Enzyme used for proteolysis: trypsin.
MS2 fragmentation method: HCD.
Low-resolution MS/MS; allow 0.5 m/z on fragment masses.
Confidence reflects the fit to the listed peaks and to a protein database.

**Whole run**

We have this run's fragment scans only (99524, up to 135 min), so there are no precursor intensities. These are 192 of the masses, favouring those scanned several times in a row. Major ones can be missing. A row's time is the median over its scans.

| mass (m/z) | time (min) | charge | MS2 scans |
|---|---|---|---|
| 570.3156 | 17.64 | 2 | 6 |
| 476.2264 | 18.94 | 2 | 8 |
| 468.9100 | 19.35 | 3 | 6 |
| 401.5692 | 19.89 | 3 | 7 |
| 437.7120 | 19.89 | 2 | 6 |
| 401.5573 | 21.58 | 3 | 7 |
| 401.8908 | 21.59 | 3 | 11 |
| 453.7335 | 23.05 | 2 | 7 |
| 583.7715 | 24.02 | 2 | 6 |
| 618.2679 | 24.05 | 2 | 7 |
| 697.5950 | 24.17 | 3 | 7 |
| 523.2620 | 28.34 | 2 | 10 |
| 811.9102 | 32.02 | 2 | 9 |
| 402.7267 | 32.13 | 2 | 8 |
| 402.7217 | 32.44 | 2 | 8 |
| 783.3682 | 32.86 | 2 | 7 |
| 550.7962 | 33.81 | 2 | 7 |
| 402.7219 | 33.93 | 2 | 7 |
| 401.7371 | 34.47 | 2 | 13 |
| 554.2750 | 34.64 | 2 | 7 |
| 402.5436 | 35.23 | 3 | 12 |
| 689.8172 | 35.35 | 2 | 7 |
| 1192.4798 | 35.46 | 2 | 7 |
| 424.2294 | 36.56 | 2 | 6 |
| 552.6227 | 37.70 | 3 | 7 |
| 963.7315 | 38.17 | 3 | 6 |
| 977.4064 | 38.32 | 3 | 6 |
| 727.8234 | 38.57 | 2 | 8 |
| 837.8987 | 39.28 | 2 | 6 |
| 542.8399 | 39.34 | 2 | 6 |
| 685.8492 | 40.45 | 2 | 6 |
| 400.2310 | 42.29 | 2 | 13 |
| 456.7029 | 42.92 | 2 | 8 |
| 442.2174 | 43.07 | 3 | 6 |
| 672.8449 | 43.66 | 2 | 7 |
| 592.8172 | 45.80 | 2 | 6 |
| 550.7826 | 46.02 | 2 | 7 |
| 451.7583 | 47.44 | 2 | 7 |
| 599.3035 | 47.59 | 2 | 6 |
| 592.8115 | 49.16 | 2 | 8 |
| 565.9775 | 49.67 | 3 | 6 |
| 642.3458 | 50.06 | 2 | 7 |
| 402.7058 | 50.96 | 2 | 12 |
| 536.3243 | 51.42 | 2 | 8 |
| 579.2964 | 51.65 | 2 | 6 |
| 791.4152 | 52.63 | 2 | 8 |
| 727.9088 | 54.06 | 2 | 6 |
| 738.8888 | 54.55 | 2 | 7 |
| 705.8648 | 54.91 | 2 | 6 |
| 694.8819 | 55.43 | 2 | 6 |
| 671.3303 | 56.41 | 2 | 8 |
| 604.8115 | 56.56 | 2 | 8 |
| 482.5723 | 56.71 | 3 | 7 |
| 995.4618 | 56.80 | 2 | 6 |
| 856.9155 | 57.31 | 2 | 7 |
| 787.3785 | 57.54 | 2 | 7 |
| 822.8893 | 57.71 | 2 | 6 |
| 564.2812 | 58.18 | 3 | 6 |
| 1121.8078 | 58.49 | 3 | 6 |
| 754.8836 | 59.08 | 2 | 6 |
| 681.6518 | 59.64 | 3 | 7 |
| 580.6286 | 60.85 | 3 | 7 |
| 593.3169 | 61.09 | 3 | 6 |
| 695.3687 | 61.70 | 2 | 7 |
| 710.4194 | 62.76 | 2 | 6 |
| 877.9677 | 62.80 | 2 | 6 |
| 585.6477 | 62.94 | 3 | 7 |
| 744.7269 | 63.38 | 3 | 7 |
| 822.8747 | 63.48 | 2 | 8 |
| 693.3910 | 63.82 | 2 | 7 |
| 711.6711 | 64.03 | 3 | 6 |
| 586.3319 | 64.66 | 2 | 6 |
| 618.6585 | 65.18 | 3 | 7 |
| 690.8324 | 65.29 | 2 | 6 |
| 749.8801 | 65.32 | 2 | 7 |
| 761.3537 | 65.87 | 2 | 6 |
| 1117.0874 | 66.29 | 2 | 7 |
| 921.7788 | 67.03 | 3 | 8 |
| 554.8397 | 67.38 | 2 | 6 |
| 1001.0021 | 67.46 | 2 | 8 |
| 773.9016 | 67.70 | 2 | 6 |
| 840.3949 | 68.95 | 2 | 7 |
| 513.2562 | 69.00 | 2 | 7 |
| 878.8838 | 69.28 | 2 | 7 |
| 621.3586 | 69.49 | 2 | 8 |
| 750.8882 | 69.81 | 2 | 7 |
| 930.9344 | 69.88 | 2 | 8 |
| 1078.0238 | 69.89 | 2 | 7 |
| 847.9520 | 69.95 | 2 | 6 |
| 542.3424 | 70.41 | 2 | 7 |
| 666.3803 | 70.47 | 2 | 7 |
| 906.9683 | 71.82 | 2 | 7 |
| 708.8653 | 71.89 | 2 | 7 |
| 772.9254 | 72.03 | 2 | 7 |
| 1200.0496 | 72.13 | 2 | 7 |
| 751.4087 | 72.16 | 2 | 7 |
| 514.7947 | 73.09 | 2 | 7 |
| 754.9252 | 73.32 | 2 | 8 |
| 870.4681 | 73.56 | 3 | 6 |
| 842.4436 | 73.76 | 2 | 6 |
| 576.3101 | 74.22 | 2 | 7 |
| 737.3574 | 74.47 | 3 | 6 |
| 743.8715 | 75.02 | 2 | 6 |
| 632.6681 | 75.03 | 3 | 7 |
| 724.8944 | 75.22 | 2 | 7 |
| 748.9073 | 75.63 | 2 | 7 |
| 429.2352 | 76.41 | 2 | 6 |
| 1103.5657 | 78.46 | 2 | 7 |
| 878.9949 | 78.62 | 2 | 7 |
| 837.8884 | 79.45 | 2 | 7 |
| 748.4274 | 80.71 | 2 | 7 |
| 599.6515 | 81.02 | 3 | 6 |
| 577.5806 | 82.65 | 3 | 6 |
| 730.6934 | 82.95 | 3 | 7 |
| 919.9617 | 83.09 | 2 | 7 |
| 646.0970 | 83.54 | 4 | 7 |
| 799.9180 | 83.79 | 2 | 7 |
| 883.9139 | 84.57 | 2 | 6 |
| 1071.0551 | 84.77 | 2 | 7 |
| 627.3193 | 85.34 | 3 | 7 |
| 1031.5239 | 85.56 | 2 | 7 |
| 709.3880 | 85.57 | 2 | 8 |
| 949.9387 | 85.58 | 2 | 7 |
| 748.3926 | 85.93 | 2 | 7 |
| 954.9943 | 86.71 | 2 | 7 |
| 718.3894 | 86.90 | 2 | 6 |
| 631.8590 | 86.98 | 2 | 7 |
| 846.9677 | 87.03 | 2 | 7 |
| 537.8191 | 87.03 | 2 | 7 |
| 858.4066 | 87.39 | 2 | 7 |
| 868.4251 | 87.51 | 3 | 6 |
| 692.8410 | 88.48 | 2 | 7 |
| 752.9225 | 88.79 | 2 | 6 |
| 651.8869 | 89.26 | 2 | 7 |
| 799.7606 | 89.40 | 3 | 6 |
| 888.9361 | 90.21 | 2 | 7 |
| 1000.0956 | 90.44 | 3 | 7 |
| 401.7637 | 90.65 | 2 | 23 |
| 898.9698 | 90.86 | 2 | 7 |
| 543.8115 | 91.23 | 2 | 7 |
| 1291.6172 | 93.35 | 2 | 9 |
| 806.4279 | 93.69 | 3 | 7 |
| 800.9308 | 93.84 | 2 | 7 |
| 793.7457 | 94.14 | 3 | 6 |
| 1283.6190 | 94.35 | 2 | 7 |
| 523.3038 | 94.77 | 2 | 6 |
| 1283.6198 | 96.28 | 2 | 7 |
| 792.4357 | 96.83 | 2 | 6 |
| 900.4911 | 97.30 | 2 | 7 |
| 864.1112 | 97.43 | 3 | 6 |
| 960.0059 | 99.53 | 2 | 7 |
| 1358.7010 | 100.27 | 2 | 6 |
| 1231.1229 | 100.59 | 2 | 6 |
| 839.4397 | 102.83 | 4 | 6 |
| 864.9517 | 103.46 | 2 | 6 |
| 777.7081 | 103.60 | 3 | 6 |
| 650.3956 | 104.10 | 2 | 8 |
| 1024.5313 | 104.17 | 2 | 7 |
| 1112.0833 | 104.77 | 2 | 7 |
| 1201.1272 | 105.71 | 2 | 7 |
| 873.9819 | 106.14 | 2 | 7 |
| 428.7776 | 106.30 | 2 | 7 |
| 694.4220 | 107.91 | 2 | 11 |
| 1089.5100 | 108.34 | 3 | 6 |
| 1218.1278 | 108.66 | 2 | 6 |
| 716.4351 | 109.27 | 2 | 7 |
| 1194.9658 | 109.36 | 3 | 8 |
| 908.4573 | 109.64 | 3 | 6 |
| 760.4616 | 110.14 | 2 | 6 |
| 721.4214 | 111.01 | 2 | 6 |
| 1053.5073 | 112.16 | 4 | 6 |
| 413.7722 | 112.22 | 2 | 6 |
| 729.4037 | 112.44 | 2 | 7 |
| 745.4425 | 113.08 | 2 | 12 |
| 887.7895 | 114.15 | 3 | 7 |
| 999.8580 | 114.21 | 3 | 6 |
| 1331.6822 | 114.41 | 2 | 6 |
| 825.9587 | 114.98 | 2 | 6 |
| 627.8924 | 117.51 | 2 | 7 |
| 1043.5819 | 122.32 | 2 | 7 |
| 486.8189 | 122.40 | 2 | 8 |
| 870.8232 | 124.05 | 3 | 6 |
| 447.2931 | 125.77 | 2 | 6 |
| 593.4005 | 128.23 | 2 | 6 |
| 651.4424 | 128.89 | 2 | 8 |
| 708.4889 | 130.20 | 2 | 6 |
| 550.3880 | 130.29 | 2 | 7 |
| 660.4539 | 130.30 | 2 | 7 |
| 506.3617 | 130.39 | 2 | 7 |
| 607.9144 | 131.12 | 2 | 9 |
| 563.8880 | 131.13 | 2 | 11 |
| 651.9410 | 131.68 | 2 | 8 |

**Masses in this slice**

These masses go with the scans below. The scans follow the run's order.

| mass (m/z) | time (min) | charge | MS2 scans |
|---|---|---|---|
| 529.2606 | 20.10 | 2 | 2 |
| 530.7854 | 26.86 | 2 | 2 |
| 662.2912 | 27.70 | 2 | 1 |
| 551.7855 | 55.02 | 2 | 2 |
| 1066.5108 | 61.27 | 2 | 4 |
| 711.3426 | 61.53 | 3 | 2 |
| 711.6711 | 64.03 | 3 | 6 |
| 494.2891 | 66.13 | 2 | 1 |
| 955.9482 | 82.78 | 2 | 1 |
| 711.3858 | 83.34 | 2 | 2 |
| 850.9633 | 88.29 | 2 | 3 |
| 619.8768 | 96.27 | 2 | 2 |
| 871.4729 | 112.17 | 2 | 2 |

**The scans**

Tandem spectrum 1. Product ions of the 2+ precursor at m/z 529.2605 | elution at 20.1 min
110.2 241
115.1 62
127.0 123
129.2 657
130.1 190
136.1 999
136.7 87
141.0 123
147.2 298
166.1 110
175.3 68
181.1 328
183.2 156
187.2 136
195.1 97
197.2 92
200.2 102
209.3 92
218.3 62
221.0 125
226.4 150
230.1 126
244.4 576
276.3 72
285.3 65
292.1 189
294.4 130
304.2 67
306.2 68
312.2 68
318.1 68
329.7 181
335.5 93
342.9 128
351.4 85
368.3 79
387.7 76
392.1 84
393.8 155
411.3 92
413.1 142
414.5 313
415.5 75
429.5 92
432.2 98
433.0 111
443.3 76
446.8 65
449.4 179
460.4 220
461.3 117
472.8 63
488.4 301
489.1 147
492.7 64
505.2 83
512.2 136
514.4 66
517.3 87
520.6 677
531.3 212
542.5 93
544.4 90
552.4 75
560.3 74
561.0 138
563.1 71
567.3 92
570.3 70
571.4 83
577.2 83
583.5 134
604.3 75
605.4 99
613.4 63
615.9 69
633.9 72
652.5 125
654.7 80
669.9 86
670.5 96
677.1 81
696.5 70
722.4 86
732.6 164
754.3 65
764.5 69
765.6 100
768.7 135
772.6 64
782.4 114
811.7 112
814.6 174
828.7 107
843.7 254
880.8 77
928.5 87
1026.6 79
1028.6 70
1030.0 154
Explained peaks: none
Peptide: not identified

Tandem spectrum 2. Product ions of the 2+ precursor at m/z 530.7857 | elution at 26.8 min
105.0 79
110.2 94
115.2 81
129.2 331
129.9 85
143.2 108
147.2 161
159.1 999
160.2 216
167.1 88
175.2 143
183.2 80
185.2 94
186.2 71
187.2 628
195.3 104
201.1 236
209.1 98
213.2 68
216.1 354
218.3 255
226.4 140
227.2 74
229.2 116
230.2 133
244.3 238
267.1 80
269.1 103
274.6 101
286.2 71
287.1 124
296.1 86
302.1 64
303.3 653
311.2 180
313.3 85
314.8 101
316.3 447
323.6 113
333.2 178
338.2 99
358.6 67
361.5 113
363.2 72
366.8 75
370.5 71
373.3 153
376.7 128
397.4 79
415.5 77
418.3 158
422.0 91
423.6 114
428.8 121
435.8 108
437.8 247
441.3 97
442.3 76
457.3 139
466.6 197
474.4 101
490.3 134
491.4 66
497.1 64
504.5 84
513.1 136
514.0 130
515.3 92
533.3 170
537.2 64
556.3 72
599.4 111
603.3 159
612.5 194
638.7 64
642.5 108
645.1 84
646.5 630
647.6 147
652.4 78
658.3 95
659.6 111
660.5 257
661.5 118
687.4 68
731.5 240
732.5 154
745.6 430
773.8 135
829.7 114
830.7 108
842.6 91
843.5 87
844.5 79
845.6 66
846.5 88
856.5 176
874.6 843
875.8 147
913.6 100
Explained peaks:
175.2 → y1 +R
303.3 → y2 +K
418.3 → y3 +D
533.3 → y4 +D
267.1 → y4^2+
646.5 → y5 +L
745.6 → y6 +V
373.3 → y6^2+
874.6 → y7 +E
437.8 → y7^2+
187.2 → b2 +SV
316.3 → b3 +E
286.2 → y2-17
515.3 → y4-18
856.5 → y7-18
397.4 → b4-18
159.1 → a2
647.6 → y5 M+1
875.8 → y7 M+1
Peptide: SVEVLDDKR
Assignment confidence: 99%

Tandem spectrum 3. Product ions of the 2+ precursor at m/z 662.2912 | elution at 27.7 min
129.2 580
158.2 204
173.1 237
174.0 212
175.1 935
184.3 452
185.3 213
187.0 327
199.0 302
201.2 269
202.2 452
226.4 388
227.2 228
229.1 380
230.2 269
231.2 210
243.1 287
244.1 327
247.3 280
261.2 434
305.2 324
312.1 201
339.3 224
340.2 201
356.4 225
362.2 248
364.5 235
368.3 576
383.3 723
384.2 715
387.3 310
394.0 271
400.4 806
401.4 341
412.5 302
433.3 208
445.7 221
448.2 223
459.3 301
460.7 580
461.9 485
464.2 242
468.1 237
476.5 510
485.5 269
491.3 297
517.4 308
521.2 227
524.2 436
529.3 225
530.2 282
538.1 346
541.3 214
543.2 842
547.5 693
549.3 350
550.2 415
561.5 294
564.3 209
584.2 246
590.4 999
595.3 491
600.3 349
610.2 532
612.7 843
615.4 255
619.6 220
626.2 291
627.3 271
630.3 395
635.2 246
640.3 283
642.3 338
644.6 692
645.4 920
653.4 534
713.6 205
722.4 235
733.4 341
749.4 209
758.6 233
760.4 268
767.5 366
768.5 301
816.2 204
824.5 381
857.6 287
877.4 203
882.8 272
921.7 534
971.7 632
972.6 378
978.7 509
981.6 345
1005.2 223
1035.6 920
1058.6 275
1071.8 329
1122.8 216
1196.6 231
Explained peaks:
175.1 → y1 +R
476.5 → y4 +PGF
590.4 → y6 +GG
824.5 → y8 +SM(ox)
921.7 → y9 +P
978.7 → y10 +G
1035.6 → y11 +G
1122.8 → y12 +S
202.2 → b2 +NS
158.2 → y1-17
261.2 → a3
653.4 → prec-18^2+
Peptide: NSSGGPSM(ox)GGPGFR
Assignment confidence: 99%

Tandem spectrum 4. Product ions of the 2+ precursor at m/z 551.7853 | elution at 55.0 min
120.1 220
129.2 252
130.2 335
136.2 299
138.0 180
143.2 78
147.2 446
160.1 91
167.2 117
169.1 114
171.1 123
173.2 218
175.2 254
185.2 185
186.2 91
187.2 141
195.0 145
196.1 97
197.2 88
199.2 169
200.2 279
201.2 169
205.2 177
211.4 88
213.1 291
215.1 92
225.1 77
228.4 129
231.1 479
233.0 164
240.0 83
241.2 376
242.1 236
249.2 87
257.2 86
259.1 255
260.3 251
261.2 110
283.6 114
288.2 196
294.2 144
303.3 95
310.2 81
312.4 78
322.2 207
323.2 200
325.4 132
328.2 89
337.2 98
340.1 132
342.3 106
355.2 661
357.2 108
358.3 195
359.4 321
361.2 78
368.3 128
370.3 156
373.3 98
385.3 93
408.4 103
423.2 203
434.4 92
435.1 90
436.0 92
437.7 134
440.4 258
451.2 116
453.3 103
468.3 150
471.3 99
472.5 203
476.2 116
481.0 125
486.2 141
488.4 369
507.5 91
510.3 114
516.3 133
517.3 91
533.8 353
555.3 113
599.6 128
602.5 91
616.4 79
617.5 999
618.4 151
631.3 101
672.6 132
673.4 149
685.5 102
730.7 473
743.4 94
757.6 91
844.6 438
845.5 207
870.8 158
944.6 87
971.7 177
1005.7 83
Explained peaks:
147.2 → y1 +K
260.3 → y2 +I
359.4 → y3 +V
488.4 → y4 +E
617.5 → y5 +E
730.7 → y6 +I
844.6 → y7 +N
259.1 → b2 +EE
373.3 → b3 +N
486.2 → b4 +I
129.2 → y1-18
130.2 → y1-17
342.3 → y3-17
471.3 → y4-17
241.2 → b2-18
355.2 → b3-18
468.3 → b4-18
231.1 → a2
618.4 → y5 M+1
845.5 → y7 M+1
Peptide: EENIEEVIK
Assignment confidence: 99%

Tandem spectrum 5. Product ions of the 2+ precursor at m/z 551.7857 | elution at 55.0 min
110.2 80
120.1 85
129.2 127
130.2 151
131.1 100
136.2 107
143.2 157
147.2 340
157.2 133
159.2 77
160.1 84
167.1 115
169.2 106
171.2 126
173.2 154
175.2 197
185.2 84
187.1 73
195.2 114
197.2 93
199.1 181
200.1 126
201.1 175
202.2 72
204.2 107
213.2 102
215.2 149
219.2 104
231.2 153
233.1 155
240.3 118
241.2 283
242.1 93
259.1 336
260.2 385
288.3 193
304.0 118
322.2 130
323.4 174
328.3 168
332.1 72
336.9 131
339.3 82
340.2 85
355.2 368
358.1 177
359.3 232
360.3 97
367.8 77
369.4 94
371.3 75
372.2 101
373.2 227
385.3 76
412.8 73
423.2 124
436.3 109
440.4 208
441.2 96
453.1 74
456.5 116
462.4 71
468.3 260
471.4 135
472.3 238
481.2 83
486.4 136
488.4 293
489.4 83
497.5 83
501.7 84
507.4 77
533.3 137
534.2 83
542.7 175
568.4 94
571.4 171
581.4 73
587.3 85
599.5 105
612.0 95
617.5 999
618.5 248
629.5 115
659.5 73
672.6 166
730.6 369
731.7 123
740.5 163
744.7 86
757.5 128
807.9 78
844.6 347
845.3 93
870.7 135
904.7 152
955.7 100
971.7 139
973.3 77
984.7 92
Same precursor as scan 4 and at about the same time. The peaks in common include that scan's b3, y1, y2, y3, y4, y5, y6 and y7.
Explained peaks:
147.2 → y1 +K
260.2 → y2 +I
359.3 → y3 +V
488.4 → y4 +E
617.5 → y5 +E
730.6 → y6 +I
844.6 → y7 +N
259.1 → b2 +EE
373.2 → b3 +N
241.2 → b2-18
355.2 → b3-18
468.3 → b4-18
231.2 → a2
542.7 → prec-18^2+
489.4 → y4 M+1
618.5 → y5 M+1
731.7 → y6 M+1
Peptide: EENIEEVIK
Assignment confidence: 99%

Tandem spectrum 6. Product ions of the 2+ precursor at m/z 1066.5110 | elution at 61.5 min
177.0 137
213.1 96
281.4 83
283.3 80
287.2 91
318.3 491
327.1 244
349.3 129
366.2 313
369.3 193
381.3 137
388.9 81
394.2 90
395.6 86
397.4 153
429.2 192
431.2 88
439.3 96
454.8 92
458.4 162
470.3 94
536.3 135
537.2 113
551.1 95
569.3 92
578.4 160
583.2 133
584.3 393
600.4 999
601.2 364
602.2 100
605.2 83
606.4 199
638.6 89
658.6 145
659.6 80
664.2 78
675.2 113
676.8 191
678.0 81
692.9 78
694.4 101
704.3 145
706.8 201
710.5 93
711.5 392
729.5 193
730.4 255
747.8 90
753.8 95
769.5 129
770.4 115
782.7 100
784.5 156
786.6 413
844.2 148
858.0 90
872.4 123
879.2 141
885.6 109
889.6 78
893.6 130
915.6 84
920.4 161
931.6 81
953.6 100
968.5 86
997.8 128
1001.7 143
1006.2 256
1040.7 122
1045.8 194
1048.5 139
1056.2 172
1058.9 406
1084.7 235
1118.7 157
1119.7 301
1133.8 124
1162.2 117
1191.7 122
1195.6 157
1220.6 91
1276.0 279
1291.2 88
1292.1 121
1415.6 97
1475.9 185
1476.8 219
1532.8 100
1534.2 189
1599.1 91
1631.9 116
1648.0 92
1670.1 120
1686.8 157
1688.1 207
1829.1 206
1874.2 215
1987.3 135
Explained peaks:
318.3 → y3 +NGK
600.4 → y6 +PGQ
729.5 → y7 +E
1118.7 → y10 +FEI
1475.9 → y13 +EVE
1648.0 → y15 +GD
786.6 → b7
885.6 → b8 +V
1532.8 → b13
1686.8 → b15 +PG
711.5 → y7-18
953.6 → y9-18
769.5 → b7-17
Peptide: KLNEGDEVEFEIEPGQNGK
Assignment confidence: 99%

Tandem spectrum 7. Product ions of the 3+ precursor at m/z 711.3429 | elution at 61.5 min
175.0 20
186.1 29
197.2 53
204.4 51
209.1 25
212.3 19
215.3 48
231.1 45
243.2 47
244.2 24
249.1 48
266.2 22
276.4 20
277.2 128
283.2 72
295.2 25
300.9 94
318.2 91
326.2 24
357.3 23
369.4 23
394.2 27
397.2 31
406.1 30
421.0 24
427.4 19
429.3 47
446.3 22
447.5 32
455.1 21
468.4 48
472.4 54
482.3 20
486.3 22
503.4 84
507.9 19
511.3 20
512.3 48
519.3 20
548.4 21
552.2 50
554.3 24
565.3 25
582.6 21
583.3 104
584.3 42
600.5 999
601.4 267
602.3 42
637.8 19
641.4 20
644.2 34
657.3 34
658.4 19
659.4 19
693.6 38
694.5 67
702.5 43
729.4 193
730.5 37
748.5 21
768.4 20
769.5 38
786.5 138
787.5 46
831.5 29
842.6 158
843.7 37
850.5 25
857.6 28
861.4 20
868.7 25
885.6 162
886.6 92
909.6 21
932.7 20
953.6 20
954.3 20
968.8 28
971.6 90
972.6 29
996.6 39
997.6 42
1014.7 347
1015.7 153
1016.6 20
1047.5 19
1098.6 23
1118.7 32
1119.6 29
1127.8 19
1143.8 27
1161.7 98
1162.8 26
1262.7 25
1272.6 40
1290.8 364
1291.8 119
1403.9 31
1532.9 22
Same neutral mass as scan 6, at another charge and at about the same time. The peaks in common include that scan's b7, b8, b13, y3, y6, y7 and y10.
Explained peaks:
204.4 → y2 +GK
318.2 → y3 +N
446.3 → y4 +Q
503.4 → y5 +G
600.5 → y6 +P
300.9 → y6^2+
729.4 → y7 +E
842.6 → y8 +I
971.6 → y9 +E
1118.7 → y10 +F
786.5 → b7
885.6 → b8 +V
1014.7 → b9 +E
1161.7 → b10 +F
1290.8 → b11 +E
1403.9 → b12 +I
702.5 → b12^2+
1532.9 → b13 +E
429.3 → y4-17
583.3 → y6-17
953.6 → y9-18
468.4 → b4-17
769.5 → b7-17
996.6 → b9-18
997.6 → b9-17
584.3 → y6-17 M+1
601.4 → y6 M+1
730.5 → y7 M+1
787.5 → b7 M+1
843.7 → y8 M+1
886.6 → b8 M+1
972.6 → y9 M+1
1015.7 → b9 M+1
1162.8 → b10 M+1
1291.8 → b11 M+1
Peptide: KLNEGDEVEFEIEPGQNGK
Assignment confidence: 99%

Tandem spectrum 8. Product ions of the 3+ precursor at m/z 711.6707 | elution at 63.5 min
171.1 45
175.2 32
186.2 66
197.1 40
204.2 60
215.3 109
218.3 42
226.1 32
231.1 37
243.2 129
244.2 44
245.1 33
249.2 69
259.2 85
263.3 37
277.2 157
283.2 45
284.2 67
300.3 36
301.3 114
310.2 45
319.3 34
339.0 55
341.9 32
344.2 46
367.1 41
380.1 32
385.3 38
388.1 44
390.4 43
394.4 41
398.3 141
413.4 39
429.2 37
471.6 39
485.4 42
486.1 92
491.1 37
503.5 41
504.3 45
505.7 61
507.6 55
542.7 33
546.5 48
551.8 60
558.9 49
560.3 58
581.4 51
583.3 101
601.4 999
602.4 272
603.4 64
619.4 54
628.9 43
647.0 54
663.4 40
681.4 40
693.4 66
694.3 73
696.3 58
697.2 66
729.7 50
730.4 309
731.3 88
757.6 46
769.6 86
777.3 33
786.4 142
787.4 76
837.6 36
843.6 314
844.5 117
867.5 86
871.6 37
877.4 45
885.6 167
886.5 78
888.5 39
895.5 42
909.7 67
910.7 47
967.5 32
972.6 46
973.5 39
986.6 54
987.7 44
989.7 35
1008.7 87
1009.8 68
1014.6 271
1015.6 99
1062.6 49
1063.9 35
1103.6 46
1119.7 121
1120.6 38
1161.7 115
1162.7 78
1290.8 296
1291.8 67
Against scan 7, this peptide measures about 0.98 Da heavier. Recurring here: that scan's b7, b8, b9, b10, b11 and y2.
Explained peaks:
204.2 → y2 +GK
319.3 → y3 +N(deam)
601.4 → y6 +PGQ
730.4 → y7 +E
843.6 → y8 +I
972.6 → y9 +E
1119.7 → y10 +F
485.4 → b4
243.2 → b4^2+
786.4 → b7 +GDE
885.6 → b8 +V
1014.6 → b9 +E
1161.7 → b10 +F
581.4 → b10^2+
1290.8 → b11 +E
867.5 → b8-18
301.3 → y3-18 or y6^2+
602.4 → y6 M+1
731.3 → y7 M+1
787.4 → b7 M+1
844.5 → y8 M+1
886.5 → b8 M+1
1015.6 → b9 M+1
1120.6 → y10 M+1
1162.7 → b10 M+1
1291.8 → b11 M+1
Peptide: KLNEGDEVEFEIEPGQN(deam)GK
Assignment confidence: 98%

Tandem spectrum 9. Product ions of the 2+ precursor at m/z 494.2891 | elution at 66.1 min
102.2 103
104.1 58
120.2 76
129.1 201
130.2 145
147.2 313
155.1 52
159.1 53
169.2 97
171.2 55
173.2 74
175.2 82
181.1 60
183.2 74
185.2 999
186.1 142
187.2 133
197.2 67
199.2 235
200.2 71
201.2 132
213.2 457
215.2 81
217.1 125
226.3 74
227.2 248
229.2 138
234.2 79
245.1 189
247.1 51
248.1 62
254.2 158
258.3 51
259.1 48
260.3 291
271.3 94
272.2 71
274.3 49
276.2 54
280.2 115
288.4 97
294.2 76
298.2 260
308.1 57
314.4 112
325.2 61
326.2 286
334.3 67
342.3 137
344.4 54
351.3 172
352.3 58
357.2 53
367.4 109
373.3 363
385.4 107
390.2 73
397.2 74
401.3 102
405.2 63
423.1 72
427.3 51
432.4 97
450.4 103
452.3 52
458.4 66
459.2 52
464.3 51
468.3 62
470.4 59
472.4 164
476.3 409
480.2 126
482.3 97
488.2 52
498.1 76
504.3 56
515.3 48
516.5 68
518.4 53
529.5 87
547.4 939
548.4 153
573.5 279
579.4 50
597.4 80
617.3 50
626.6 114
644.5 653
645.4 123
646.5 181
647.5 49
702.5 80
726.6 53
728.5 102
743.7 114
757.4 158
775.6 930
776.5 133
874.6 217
Explained peaks:
147.2 → y1 +K
260.3 → y2 +L
373.3 → y3 +L
472.4 → y4 +V
573.5 → y5 +T
644.5 → y6 +A
743.7 → y7 +V
245.1 → b2 +ED
728.5 → b7
726.6 → y7-17
227.2 → b2-18
326.2 → b3-18
397.2 → b4-18
597.4 → b6-18
102.2 → a1
217.1 → a2
645.4 → y6 M+1
Peptide: EDVATVLLK
Assignment confidence: 99%

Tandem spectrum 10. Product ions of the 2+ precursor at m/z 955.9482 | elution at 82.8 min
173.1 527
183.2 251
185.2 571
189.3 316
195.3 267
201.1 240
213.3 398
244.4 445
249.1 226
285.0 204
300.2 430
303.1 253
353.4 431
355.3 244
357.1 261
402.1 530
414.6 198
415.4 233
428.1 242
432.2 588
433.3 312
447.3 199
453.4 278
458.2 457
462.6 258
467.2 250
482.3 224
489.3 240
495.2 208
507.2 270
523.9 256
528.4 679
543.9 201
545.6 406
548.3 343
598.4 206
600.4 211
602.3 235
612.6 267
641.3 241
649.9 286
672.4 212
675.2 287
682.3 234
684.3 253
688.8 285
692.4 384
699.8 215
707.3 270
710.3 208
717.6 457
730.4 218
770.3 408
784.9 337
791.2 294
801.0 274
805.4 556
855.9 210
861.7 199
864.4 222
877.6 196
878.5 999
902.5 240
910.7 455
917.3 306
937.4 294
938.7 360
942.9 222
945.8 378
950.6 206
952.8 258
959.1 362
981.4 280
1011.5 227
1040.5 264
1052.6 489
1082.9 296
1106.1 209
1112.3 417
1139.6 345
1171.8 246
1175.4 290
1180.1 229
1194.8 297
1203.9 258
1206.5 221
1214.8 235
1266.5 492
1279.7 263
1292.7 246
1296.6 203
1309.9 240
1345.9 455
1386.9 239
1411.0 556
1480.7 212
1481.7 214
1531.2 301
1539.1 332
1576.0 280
Explained peaks:
467.2 → y3 +EYR
910.7 → y7
1052.6 → y9 +AA
1194.8 → y11 +AA
1309.9 → y12 +D
1411.0 → y13 +T
1539.1 → y14 +Q
173.1 → b2 +AT
602.3 → b6
717.6 → b7 +D
1292.7 → y12-17
355.3 → b4-18
Peptide: ATEAQTDAAAAALMQEYR
Assignment confidence: 90%

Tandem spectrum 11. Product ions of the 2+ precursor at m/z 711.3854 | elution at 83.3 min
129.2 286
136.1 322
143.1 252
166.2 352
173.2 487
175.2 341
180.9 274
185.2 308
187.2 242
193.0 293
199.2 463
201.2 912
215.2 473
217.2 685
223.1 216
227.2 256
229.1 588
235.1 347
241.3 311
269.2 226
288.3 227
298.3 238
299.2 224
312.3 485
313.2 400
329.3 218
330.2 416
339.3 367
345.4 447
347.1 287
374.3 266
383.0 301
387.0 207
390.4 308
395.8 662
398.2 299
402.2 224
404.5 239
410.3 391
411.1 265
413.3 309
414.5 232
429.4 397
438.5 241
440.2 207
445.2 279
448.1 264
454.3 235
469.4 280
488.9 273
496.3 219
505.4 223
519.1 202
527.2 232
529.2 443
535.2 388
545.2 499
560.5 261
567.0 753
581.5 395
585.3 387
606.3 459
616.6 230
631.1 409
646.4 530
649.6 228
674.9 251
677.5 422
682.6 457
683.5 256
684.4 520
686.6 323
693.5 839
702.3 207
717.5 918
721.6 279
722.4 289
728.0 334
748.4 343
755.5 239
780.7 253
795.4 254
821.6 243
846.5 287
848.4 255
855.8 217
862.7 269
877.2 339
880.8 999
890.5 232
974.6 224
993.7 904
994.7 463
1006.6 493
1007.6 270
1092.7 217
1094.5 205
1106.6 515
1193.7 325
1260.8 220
Explained peaks:
175.2 → y1 +R
288.3 → y2 +L
345.4 → y3 +G
545.2 → y5 +AE
616.6 → y6 +A
717.5 → y7 +T
880.8 → y8 +Y
993.7 → y9 +L
1092.7 → y10 +V
1193.7 → y11 +T
229.1 → b2 +LD
330.2 → b3 +T
429.4 → b4 +V
312.3 → b3-18
201.2 → a2
702.3 → prec-18^2+
136.1 → imm(Y)
994.7 → y9 M+1
Peptide: LDTVLYTAAEGLR
Assignment confidence: 99%

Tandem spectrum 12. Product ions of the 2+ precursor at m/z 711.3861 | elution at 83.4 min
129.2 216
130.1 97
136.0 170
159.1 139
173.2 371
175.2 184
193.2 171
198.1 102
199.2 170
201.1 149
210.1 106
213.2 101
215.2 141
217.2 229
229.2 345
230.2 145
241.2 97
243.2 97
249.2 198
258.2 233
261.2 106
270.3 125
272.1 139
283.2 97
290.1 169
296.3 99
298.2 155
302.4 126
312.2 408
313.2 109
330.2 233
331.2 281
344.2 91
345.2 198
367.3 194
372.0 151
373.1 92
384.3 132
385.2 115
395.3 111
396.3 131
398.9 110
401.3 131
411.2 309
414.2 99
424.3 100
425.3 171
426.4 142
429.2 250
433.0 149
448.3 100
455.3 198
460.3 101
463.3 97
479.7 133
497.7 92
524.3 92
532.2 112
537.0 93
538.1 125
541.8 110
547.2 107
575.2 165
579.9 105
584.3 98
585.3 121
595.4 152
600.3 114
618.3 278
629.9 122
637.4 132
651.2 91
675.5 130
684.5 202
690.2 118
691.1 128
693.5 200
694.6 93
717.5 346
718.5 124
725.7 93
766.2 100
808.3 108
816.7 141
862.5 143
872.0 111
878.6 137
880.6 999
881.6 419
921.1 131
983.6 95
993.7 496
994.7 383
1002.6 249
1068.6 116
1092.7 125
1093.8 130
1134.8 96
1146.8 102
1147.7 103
The same precursor as scan 11 and at about the same time. Shared peaks include that scan's b3, b4, y1, y3, y7, y8, y9 and y10.
Explained peaks:
175.2 → y1 +R
345.2 → y3 +GL
717.5 → y7
880.6 → y8 +Y
993.7 → y9 +L
1092.7 → y10 +V
229.2 → b2 +LD
330.2 → b3 +T
429.2 → b4 +V
270.3 → y2-18
312.2 → b3-18
411.2 → b4-18
524.3 → b5-18
201.1 → a2
302.4 → a3
401.3 → a4
136.0 → imm(Y)
718.5 → y7 M+1
881.6 → y8 M+1
994.7 → y9 M+1
Peptide: LDTVLYTAAEGLR
Assignment confidence: 99%

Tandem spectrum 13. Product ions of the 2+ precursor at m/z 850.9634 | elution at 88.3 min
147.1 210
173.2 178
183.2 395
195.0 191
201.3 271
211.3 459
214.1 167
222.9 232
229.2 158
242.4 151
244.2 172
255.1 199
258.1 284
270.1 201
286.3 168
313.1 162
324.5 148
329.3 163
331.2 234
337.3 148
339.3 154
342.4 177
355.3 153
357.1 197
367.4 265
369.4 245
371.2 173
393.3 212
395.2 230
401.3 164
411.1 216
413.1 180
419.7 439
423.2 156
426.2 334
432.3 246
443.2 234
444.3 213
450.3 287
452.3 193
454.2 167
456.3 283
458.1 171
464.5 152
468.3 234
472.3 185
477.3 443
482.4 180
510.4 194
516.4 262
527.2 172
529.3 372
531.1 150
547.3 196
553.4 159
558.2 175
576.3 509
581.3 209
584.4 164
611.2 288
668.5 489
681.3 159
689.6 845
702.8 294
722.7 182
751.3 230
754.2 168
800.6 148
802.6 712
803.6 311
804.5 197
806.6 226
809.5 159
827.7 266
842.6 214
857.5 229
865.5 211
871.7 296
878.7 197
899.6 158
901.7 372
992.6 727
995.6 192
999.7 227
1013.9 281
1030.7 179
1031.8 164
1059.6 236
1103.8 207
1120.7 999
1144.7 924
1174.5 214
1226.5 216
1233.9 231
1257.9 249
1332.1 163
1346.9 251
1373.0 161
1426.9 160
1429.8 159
Explained peaks:
477.3 → y5
576.3 → y6 +V
689.6 → y7 +L
802.6 → y8 +I
901.7 → y9 +V
1030.7 → y10 +E
1144.7 → y11 +N
1257.9 → y12 +I
1373.0 → y13 +D
1429.8 → y14 +G
201.3 → b2 +LS
329.3 → b4 +AG
800.6 → b8
899.6 → b9 +V
183.2 → b2-18
426.2 → b5-18
995.6 → b10-17
173.2 → a2
244.2 → a3
803.6 → y8 M+1
Peptide: LSAGDINEVILVGGSTR
Assignment confidence: 99%

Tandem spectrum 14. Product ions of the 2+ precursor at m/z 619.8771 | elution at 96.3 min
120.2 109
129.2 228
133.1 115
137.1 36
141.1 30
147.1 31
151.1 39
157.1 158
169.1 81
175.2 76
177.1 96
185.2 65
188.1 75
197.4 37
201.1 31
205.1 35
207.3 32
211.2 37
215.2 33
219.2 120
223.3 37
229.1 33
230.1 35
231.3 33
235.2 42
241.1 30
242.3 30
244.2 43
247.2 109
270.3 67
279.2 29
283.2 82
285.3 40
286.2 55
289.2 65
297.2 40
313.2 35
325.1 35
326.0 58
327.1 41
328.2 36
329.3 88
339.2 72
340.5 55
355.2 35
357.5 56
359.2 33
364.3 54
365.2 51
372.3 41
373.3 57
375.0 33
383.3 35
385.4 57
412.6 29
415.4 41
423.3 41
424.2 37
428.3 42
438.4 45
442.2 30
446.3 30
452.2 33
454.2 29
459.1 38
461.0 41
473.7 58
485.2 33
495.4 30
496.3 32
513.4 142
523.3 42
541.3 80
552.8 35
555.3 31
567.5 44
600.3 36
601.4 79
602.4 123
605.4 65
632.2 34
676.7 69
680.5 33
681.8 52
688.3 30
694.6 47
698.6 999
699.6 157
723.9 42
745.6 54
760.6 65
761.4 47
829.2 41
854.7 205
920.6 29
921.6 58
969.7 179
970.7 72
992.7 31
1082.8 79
Explained peaks:
175.2 → y1 +R
601.4 → y5
698.6 → y6 +P
854.7 → y8 +GV
969.7 → y9 +D
1082.8 → y10 +L
157.1 → b2 +GV
270.3 → b3 +L
385.4 → b4 +D
442.2 → b5 +G
541.3 → b6 +V
680.5 → y6-18
129.2 → a2
242.3 → a3
513.4 → a6
699.6 → y6 M+1
970.7 → y9 M+1
Peptide: GVLDGVPVLLTR
Assignment confidence: 99%

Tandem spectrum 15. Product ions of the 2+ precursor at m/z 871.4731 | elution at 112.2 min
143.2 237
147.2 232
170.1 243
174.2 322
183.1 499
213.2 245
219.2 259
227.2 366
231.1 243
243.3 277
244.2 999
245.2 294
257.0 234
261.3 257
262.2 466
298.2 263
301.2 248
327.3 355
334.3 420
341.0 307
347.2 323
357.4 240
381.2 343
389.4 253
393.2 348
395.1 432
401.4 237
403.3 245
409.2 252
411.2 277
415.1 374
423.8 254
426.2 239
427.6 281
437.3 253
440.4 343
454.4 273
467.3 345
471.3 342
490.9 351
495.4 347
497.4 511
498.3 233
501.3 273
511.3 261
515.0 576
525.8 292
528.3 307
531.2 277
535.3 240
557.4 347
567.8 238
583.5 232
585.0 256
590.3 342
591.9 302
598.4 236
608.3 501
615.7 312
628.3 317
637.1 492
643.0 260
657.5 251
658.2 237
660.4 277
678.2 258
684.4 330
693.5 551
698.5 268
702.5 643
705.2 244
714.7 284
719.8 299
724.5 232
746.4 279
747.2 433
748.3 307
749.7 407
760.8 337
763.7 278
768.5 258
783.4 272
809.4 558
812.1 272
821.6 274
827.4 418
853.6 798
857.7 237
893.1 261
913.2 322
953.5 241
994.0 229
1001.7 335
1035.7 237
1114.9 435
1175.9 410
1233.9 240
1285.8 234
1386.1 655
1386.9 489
Explained peaks:
262.2 → y2 +KD
702.5 → y6
423.8 → y8^2+ +SG
1175.9 → y11 +SEL
693.5 → y13^2+ +PI
244.2 → b2 +WG
357.4 → b3 +L
454.4 → b4 +P
783.4 → b7 +ISE
Peptide: WGLPISELSGVELVKD
Assignment confidence: 95%

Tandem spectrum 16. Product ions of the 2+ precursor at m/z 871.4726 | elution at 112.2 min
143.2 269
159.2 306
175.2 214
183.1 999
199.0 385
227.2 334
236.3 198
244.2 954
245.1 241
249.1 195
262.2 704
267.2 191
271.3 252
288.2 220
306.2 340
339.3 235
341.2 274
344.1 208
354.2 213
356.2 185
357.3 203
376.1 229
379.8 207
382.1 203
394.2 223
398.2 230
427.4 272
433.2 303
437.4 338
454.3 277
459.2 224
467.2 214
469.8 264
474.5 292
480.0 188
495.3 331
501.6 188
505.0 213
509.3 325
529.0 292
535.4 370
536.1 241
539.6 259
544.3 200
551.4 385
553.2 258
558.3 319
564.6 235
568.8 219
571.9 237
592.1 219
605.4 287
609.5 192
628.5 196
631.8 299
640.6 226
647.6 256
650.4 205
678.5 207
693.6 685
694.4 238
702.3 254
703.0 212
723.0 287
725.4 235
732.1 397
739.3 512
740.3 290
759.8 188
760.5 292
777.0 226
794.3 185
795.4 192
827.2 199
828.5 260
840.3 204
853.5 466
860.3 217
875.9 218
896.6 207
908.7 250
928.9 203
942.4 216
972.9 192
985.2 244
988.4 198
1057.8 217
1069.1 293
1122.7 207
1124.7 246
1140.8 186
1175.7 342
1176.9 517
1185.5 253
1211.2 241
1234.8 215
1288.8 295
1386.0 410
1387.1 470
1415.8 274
The same precursor as scan 15 and at about the same time. Recurring here: scan 15's b2, b3, b4, y2, y6, y11 and y13^2+.
Explained peaks:
262.2 → y2 +KD
474.5 → y4 +LV
702.3 → y6 +VE
1175.7 → y11
1288.8 → y12 +I
1386.0 → y13 +P
693.6 → y13^2+
244.2 → b2 +WG
357.3 → b3 +L
454.3 → b4 +P
896.6 → b8
339.3 → b3-18
Peptide: WGLPISELSGVELVKD
Assignment confidence: 99%

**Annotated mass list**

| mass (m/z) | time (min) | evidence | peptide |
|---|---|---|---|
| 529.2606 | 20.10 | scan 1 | unknown |
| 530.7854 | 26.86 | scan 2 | SVEVLDDKR |
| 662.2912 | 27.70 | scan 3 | NSSGGPSM(ox)GGPGFR |
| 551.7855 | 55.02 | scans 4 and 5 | EENIEEVIK |
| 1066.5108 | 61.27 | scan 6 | KLNEGDEVEFEIEPGQNGK |
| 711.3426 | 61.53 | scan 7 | KLNEGDEVEFEIEPGQNGK |
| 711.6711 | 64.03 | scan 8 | KLNEGDEVEFEIEPGQN(deam)GK |
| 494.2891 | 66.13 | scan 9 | EDVATVLLK |
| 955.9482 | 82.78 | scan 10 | ATEAQTDAAAAALMQEYR |
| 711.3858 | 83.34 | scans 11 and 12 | LDTVLYTAAEGLR |
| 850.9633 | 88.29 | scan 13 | LSAGDINEVILVGGSTR |
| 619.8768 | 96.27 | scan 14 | GVLDGVPVLLTR |
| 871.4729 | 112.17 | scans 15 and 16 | WGLPISELSGVELVKD |